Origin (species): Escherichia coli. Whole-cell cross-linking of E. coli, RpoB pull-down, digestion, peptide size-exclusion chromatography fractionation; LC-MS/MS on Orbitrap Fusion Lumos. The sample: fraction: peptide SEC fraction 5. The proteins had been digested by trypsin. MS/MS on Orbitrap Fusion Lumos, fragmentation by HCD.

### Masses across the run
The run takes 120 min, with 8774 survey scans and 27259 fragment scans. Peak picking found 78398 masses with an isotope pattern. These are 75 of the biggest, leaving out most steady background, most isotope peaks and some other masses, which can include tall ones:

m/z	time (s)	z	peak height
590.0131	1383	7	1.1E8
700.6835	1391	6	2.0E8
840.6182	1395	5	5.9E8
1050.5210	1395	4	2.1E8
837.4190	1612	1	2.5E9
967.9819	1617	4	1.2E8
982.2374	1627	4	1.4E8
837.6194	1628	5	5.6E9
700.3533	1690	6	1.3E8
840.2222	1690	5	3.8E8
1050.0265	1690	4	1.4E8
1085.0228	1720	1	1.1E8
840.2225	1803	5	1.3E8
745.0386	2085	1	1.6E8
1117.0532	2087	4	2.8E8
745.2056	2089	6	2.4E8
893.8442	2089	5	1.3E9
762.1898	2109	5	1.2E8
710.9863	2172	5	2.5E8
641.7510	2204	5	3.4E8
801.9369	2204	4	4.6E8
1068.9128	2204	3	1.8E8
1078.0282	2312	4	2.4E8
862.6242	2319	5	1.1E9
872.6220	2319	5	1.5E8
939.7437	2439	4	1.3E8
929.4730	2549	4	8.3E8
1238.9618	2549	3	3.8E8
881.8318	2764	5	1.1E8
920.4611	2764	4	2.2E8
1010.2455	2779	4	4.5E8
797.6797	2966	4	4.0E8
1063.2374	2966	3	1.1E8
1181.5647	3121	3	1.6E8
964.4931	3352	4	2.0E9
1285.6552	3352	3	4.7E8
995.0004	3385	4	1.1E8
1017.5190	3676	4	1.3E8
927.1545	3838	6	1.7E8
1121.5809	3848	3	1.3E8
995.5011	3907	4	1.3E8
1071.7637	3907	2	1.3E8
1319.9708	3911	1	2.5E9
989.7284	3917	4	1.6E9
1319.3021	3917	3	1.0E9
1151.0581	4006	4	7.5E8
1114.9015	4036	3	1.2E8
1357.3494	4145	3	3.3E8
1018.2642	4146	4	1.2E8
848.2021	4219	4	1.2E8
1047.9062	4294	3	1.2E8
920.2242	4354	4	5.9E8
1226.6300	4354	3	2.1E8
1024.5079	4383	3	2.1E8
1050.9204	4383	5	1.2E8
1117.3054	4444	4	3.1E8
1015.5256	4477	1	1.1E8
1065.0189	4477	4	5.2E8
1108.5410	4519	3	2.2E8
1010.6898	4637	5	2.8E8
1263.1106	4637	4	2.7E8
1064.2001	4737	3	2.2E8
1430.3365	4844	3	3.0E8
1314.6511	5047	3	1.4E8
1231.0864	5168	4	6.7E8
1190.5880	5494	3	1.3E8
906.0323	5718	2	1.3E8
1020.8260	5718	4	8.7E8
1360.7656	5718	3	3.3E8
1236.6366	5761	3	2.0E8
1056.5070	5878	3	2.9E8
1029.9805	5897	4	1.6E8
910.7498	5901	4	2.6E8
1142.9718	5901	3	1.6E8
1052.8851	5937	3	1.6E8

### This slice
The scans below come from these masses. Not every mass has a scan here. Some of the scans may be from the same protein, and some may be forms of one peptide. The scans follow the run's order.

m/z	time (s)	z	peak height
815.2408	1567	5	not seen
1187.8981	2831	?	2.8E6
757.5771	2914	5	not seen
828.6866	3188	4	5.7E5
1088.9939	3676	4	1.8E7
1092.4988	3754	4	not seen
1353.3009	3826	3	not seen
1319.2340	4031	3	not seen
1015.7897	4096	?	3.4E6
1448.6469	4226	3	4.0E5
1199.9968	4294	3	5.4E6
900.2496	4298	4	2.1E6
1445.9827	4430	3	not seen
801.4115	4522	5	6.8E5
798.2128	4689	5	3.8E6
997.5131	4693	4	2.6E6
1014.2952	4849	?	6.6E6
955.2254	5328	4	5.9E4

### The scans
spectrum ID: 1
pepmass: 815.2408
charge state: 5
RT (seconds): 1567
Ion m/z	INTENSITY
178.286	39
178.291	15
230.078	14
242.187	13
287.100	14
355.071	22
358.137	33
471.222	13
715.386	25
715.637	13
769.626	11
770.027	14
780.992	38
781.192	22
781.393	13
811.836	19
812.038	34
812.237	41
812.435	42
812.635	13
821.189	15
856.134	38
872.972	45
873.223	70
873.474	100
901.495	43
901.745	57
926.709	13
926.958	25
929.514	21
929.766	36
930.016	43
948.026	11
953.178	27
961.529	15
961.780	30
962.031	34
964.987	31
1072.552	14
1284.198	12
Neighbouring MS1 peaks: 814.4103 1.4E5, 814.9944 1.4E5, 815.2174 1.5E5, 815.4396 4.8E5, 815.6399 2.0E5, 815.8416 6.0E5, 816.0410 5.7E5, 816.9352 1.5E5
Rank 1: NDGAILPLHNGIPGHPILVSKPC[Carbamidomethyl]LMQAIQRPNVTNMR
Posterior probability: 0.60
From: Molybdenum cofactor cytidylyltransferase (mocA, Q46810), if the peptide is right
Marked peaks: prec-NH3^5+3i 812.435; prec-NH3^5+2i 812.237; y22^3 856.134; prec-NH3^5+i 812.038; b4 358.137; y16^2 964.987; y25^3 953.178; prec-NH3^5 811.836; y18^2 1072.552; b2 230.078; b3 287.100; b5 471.222

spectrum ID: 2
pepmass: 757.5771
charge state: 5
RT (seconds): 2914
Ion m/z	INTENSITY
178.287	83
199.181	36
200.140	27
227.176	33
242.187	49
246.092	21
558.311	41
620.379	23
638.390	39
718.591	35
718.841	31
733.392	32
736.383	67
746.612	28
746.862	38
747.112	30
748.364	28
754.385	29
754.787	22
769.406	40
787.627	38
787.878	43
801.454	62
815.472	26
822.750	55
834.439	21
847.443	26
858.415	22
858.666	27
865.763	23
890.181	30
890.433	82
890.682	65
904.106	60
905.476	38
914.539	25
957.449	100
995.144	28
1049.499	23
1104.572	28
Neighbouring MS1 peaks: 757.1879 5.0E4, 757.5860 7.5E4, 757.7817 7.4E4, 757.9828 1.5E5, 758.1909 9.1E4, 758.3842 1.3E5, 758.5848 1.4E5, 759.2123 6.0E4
Rank 1: LIAGPSVYIC[Carbamidomethyl]DEC[Carbamidomethyl]VDLC[Carbamidomethyl]NDIIREEIKEVAPHR
Posterior probability: 0.90
From: ATP-dependent Clp protease ATP-binding subunit ClpX (clpX, P0A6H3)
Marked peaks: y23^3 957.449; y18^3 736.383; b8 801.454; y22^3 904.106; y20^3 822.750; y19^3 769.406; b7 638.390; a2 199.181; b2 227.176; y24^3 995.144; b9 914.539; y21^3 865.763; y25^3 1049.499; b7-H2O 620.379

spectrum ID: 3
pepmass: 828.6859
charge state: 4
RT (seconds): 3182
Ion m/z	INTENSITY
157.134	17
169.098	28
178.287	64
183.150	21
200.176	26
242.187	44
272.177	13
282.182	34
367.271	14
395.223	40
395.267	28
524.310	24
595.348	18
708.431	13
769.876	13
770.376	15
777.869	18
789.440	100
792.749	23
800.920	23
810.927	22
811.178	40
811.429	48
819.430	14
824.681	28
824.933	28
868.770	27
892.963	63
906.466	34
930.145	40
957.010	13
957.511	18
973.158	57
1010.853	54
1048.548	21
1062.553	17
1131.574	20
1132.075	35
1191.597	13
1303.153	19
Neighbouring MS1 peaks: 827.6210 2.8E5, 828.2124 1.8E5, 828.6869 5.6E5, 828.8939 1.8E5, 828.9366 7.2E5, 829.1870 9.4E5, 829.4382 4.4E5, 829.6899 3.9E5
Rank 1: APILEALNDLGYEKPSPIQAEC[Carbamidomethyl]IPHLLN[Ammonia-loss]GR
Posterior probability: 0.35
From: ATP-dependent RNA helicase DeaD (deaD, Q8XA87), if the peptide is right
Marked peaks: y7 789.440; y16^2 892.963; y26^3 973.158; y27^3 1010.853; y29^4+2i 811.429; y7^2 395.223; y25^3 930.145; y29^4+i 811.178; y20^2+i 1132.075; y24^3 906.466; b3 282.182; b2 169.098; b4 395.267; y23^3 868.770; b5 524.310; y14^2 800.920; y29^4 810.927; y28^3 1048.548; y20^2 1131.574; y17^2+i 957.511; b6 595.348; y9 1062.553; a4 367.271; y10 1191.597; b7 708.431; y17^2 957.010

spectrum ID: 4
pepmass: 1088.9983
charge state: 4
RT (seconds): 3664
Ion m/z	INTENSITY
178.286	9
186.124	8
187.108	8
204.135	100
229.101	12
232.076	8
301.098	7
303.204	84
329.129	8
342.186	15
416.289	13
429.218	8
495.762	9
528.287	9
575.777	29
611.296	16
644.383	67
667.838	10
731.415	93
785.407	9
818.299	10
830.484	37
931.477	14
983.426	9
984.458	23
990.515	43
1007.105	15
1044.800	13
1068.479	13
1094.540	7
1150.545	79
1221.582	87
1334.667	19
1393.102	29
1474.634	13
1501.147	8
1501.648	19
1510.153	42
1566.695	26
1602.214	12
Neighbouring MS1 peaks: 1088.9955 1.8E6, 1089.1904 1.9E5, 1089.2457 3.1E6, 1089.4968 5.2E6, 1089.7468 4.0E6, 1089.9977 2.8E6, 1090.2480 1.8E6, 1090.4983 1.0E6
Rank 1: VSIDTSSLQYENDDLMRPDFNNDDYAIAC[Carbamidomethyl]C[Carbamidomethyl]VSPMIVGK
Posterior probability: 0.90
From: Formate acetyltransferase 1 (pflB, P09373)
Marked peaks: y2 204.135; y7 731.415; y11 1221.582; y3 303.204; y10 1150.545; y6 644.383; y9 990.515; b26^2 1510.153; y8 830.484; y10^2 575.777; b24^2 1393.102; b27^2 1566.695; b17^2 984.458; b26-NH3^2 1501.648; y12 1334.667; y11^2 611.296; int. PMI 342.186; b9 931.477; y4 416.289; b25^2 1474.634; int. PM 229.101; b28^2 1602.214; y12^2 667.838; b8-H2O 785.407; y9^2 495.762; b26-H2O^2 1501.147; int. SPMI 429.218; int. AC[Carbamidomethyl] 232.076; y2-H2O 186.124; b2 187.108; b10 1094.540

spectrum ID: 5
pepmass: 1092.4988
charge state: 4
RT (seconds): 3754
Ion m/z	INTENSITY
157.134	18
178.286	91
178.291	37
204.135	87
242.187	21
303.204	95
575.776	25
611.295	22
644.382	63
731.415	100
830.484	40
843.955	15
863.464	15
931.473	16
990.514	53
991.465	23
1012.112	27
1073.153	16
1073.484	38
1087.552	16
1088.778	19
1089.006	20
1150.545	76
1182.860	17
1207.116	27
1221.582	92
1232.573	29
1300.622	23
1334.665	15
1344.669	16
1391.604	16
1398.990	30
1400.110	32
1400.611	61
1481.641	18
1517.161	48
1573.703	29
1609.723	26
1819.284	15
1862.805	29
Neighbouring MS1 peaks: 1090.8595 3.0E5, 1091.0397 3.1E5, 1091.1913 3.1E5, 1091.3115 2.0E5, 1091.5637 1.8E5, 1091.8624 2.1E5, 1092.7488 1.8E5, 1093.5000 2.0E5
Rank 1: unassigned

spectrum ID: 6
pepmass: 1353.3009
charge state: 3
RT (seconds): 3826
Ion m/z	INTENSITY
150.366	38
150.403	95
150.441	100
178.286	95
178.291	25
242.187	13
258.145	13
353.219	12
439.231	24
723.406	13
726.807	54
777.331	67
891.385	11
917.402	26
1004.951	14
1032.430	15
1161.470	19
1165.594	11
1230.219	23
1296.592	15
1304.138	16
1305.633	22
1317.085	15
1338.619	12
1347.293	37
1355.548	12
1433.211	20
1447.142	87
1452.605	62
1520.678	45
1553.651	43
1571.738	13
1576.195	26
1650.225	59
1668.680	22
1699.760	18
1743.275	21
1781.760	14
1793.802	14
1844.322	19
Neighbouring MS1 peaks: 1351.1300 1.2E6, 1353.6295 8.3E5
Rank 1: GISITTSVMQFPYHDC[Carbamidomethyl]LVNLLDTPGHEDFSEDTYR
Posterior probability: 0.99
From: Peptide chain release factor 3 (prfC, P0A7I6)
Marked peaks: y24^2 1447.142; y13^2 777.331; y12 1452.605; y27^2 1650.225; y12^2 726.807; y25^2 1520.678; y13 1553.651; prec-H2O^3 1347.293; y26-NH3^2 1576.195; y7 917.402; y3 439.231; y14 1668.680; y29^2 1743.275; y31^2 1844.322; y9 1161.470; y28^2 1699.760; y33^3 1296.592; y22^2 1317.085; y8 1032.430; y15 1781.760; y30^2 1793.802; y17^2 1004.951; b3 258.145; y11 1355.548; b4-H2O 353.219; y15^2 891.385; b11 1165.594

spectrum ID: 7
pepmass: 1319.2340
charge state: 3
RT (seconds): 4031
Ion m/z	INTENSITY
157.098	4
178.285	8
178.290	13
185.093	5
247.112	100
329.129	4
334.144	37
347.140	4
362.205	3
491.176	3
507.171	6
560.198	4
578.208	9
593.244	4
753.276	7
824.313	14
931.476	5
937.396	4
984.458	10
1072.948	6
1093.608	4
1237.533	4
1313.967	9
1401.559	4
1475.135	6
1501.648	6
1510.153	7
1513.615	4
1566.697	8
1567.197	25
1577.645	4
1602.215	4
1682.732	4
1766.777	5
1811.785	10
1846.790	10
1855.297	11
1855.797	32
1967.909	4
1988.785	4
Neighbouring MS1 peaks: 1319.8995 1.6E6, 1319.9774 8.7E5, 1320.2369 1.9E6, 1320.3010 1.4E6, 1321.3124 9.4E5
Against scan 4, the neutral mass is about 397.28 Da lighter. The peaks in common include that scan's b9, b17^2, b26^2, b27^2 and b28^2. Moved by the same mass: that scan's y9 to 593.244 (y5 here), y10 to 753.276 (y6 here), y11 to 824.313 (y7 here), y12 to 937.396 (y8 here).
Rank 1: VSIDTSSLQYENDDLMRPDFNNDDYAIAC[Carbamidomethyl]C[Carbamidomethyl]VSPM
Posterior probability: 0.90
From: Formate acetyltransferase 1 (pflB, P09373)
Marked peaks: y2 247.112; y3 334.144; b32^2+i 1855.797; b27^2+i 1567.197; y7 824.313; b32^2 1855.297; b32-NH3^2 1846.790; b17^2 984.458; b27^2 1566.697; b26^2 1510.153; y6 753.276; int. C[Carbamidomethyl]C[Carbamidomethyl]VS 507.171; y18^2 1072.948; b26-NH3^2 1501.648; int. SP 185.093; b9 931.476; y8 937.396; int. C[Carbamidomethyl]VS 347.140; y5 593.244; b28^2 1602.215; b17 1967.909; y12 1401.559; int. C[Carbamidomethyl]VS-H2O 329.129; int. SP-CO 157.098; y17 1988.785; int. AC[Carbamidomethyl]C[Carbamidomethyl]V 491.176

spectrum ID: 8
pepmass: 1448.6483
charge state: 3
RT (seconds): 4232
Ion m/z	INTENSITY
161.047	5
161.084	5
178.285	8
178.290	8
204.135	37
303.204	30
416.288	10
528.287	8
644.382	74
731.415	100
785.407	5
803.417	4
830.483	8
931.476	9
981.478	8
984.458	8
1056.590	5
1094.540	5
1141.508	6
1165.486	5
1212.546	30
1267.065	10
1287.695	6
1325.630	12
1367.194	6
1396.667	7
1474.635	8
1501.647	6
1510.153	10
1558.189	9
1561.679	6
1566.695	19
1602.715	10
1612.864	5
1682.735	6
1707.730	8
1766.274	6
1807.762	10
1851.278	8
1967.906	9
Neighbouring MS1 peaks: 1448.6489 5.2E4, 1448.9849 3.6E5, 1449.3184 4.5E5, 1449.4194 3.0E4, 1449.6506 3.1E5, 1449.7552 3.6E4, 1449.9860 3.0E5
Rank 1: VSIDTSSLQYENDDLMRPDFNNDDYAIAC[Carbamidomethyl]C[Trioxidation]VSPMIVGK
Posterior probability: 0.40
From: Formate acetyltransferase 1 (pflB, P09373), if the peptide is right
Marked peaks: y7 731.415; y6 644.382; y2 204.135; y3 303.204; y11 1212.546; b27^2 1566.695; y12 1325.630; y4 416.288; b26^2 1510.153; y22^2 1267.065; b27-NH3^2 1558.189; b17 1967.906; b9 931.476; y8 830.483; b17^2 984.458; y9 981.478; b25^2 1474.635; y13 1396.667; y10 1141.508; b26-NH3^2 1501.647; b10 1094.540; b8-H2O 785.407; b8 803.417

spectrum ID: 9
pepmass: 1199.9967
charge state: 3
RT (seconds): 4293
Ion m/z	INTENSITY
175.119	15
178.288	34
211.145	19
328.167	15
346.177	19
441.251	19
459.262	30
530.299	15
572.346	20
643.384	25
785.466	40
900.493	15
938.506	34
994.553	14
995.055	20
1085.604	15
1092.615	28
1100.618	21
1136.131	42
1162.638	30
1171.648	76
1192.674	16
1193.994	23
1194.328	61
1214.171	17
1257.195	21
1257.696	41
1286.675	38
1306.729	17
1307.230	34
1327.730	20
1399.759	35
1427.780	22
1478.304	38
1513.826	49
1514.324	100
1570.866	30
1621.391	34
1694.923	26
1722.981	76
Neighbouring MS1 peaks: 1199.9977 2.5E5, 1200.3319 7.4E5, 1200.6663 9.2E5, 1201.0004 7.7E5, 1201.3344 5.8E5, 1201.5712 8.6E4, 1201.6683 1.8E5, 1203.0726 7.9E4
Rank 1: LPFTLATNQVEISPVHQPLLLDGTLDQLQQLR
Posterior probability: 0.99
From: Oxidoreductase YdhF (ydhF, P76187)
Marked peaks: y27^2+i 1514.324; y10 1171.648; y15 1722.981; prec-NH3^3 1194.328; y27^2 1513.826; y20^2 1136.131; y22^2+i 1257.696; y6 785.466; y11 1286.675; y26^2 1478.304; y12 1399.759; b17^2 938.506; y23^2+i 1307.230; b4 459.262; y19^2 1092.615; b6 643.384; prec-H2O^3 1193.994; y25^2 1427.780; y22^2 1257.195; y17^2+i 995.055; b5 572.346; b12 1327.730; b4-H2O 441.251; int. PFT 346.177; b2 211.145; y23^2 1306.729; b22^2 1214.171; y21^2 1192.674; y7 900.493; b10 1085.604; int. PFT-H2O 328.167; y1 175.119; int. PFTLA 530.299; y17^2 994.553

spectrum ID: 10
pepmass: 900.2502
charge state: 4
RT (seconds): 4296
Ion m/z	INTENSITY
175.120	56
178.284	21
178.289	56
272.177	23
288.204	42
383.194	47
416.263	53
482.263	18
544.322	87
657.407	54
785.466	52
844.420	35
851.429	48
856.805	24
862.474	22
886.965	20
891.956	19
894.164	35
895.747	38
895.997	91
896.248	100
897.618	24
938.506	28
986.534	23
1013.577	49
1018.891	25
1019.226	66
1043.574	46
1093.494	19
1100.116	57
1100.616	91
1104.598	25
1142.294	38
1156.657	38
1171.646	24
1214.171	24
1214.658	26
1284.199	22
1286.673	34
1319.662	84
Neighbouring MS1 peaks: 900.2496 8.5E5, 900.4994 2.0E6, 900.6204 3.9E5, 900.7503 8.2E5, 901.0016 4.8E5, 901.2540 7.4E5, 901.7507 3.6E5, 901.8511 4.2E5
Same neutral mass as scan 9, in a different charge state and at about the same time. Shared peaks include that scan's b17^2, b22^2, y1, y6, y10 and y11.
Rank 1: LPFTLATNQVEISPVHQPLLLDGTLDQLQQLR
Posterior probability: 0.90
From: Oxidoreductase YdhF (ydhF, P76187)
Marked peaks: prec-NH3^4+i 896.248; b20^2+i 1100.616; prec-NH3^4 895.997; y4 544.322; b20^2 1100.116; y1 175.120; y5 657.407; y3 416.263; y6 785.466; y8 1013.577; b19^2 1043.574; y2 288.204; b21^2 1156.657; prec-H2O^4 895.747; y11 1286.673; b17^2 938.506; y10 1171.646; b22^2 1214.171; b9 986.534; b24-H2O^2 1284.199

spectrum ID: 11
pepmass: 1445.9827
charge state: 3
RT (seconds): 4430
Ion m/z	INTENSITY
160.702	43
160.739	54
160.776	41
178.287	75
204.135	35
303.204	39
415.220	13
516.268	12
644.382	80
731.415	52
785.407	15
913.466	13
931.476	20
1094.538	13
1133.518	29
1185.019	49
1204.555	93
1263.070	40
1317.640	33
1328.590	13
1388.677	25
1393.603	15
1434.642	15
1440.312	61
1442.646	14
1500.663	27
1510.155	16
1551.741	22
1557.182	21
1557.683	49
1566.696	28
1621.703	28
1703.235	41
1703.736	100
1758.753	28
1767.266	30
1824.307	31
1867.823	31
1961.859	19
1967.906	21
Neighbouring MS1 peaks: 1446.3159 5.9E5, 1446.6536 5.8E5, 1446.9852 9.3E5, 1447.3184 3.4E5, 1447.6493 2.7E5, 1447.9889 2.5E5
Rank 1: no reliable match

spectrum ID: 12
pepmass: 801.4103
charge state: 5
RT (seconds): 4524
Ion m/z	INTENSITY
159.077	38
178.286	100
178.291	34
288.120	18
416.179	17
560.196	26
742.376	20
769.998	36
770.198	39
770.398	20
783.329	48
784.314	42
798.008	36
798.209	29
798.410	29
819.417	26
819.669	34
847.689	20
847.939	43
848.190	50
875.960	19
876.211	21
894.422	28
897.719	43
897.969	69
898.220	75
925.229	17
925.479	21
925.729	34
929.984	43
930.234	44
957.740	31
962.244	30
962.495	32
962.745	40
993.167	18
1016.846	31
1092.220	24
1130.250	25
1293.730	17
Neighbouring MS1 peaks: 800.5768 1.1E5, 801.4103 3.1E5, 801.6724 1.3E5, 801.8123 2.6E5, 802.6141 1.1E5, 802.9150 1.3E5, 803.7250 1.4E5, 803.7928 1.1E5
Rank 1: SAEQSLINLATDHLDLLLIHRPDPLM[Oxidation]DADEVADAFK
Posterior probability: 0.60
From: Oxidoreductase YdhF (ydhF, P76187), if the peptide is right
Marked peaks: b2 159.077; prec-NH3^5 798.008; prec-NH3^5+2i 798.410; prec-NH3^5+i 798.209; y8 894.422; y29^3 1092.220; b3 288.120; b4 416.179

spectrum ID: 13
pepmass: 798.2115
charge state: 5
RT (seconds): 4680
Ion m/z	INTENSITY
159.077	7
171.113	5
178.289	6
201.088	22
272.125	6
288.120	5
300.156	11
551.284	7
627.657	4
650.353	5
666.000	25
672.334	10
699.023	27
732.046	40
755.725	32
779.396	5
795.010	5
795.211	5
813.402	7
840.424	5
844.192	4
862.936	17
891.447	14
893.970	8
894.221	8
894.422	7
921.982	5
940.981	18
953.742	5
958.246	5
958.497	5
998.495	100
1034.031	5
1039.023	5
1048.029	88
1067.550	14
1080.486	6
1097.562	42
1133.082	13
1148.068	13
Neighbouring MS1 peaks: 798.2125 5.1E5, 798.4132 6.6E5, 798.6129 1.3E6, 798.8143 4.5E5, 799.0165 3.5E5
Rank 1: SAEQSLINLATDHLDLLLIHRPDPLMDADEVADAFK
Posterior probability: 0.60
From: Oxidoreductase YdhF (ydhF, P76187), if the peptide is right
Marked peaks: y5 551.284; b2 159.077; y8 894.422; y10 1080.486; y6 650.353; y7 779.396; b3 288.120

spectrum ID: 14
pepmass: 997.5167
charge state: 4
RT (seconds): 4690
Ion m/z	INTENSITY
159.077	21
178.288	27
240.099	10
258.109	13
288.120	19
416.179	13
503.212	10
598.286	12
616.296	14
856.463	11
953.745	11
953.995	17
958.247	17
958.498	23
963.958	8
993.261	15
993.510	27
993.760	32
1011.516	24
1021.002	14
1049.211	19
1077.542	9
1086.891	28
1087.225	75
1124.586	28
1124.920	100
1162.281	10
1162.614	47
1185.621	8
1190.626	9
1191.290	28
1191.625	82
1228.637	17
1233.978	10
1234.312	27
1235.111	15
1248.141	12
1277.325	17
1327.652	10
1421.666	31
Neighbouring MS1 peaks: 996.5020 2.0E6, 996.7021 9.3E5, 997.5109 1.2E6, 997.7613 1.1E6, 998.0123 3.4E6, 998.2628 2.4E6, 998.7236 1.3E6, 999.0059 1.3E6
Rank 1: SAEQSLINLATDHLDLLLIHRPDPLMDADEVADAFK
Posterior probability: 0.60
From: Oxidoreductase YdhF (ydhF, P76187), if the peptide is right
Marked peaks: y30^3+i 1124.920; y32^3+i 1191.625; y29^3+i 1087.225; prec-NH3^4+2i 993.760; y13 1421.666; y29^3 1086.891; y32^3 1191.290; y30^3 1124.586; y33^3+i 1234.312; prec-NH3^4+i 993.510; b2 159.077; b3 288.120; prec-NH3^4 993.261; b6 616.296; b4 416.179; int. ADA 258.109; b6-H2O 598.286; y31^3 1162.281; y33^3 1233.978; b5 503.212; y17^2 963.958

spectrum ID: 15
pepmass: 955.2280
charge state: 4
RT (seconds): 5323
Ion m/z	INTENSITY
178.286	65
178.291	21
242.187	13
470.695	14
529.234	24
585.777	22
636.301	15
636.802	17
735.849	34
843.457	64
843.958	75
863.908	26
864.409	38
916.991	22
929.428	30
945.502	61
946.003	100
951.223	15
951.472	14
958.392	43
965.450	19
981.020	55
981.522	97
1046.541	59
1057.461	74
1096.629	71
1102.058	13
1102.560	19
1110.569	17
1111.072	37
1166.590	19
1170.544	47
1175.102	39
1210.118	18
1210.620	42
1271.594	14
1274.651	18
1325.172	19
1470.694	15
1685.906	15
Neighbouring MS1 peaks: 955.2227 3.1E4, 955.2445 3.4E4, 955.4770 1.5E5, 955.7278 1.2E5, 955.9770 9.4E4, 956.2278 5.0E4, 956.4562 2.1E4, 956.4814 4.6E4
Rank 1: HLDGDDFSAVITQAQQMAGFPYSEIPHLITVGFGR
Posterior probability: 0.90
From: Hydroxylamine reductase (hcp, P75825)
Marked peaks: y17^2+i 946.003; y18^2+i 981.522; y15^2+i 843.958; b10 1057.461; y10 1096.629; y15^2 843.457; y17^2 945.502; y19^2 1046.541; y18^2 981.020; b11 1170.544; b9 958.392; y22^2+i 1210.620; b16^2+i 864.409; y20^2+i 1111.072; b14^2 735.849; b17^2 929.428; b16^2 863.908; b10^2 529.234; b11^2 585.777; y16^2 916.991; y20-NH3^2+i 1102.560; y22^2 1210.118; y20^2 1110.569; b12^2+i 636.802; y15 1685.906; b12^2 636.301; b14 1470.694; b12 1271.594; b9-H2O^2 470.695; y20-NH3^2 1102.058

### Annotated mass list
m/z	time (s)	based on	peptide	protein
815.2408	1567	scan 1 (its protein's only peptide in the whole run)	NDGAILPLHNGIPGHPILVSKPC[Carbamidomethyl]LMQAIQRPNVTNMR (uncertain)	mocA, if the peptide is right (rests on one peptide)
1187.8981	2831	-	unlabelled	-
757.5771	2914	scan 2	LIAGPSVYIC[Carbamidomethyl]DEC[Carbamidomethyl]VDLC[Carbamidomethyl]NDIIREEIKEVAPHR	clpX
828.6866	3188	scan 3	APILEALNDLGYEKPSPIQAEC[Carbamidomethyl]IPHLLN[Ammonia-loss]GR (only a guess)	deaD, if the peptide is right
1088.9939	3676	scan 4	VSIDTSSLQYENDDLMRPDFNNDDYAIAC[Carbamidomethyl]C[Carbamidomethyl]VSPMIVGK	pflB
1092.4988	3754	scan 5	unlabelled	-
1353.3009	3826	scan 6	GISITTSVMQFPYHDC[Carbamidomethyl]LVNLLDTPGHEDFSEDTYR	prfC
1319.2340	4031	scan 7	VSIDTSSLQYENDDLMRPDFNNDDYAIAC[Carbamidomethyl]C[Carbamidomethyl]VSPM	pflB
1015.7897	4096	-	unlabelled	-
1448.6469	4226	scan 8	VSIDTSSLQYENDDLMRPDFNNDDYAIAC[Carbamidomethyl]C[Trioxidation]VSPMIVGK (only a guess)	pflB, if the peptide is right
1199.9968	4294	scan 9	LPFTLATNQVEISPVHQPLLLDGTLDQLQQLR	ydhF
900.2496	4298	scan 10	LPFTLATNQVEISPVHQPLLLDGTLDQLQQLR	ydhF
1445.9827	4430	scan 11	unlabelled	-
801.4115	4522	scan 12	SAEQSLINLATDHLDLLLIHRPDPLM[Oxidation]DADEVADAFK (uncertain)	ydhF, if the peptide is right
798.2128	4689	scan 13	SAEQSLINLATDHLDLLLIHRPDPLMDADEVADAFK (uncertain)	ydhF, if the peptide is right
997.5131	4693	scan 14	SAEQSLINLATDHLDLLLIHRPDPLMDADEVADAFK (uncertain)	ydhF, if the peptide is right
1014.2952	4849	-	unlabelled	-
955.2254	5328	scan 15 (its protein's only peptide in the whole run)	HLDGDDFSAVITQAQQMAGFPYSEIPHLITVGFGR	hcp (rests on one peptide)

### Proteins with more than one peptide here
- Scans 4 and 7: 2 peptides of Formate acetyltransferase 1 (pflB, P09373). These scans cover residues 391-428 of its 760 residues. Scan 8 may belong here too.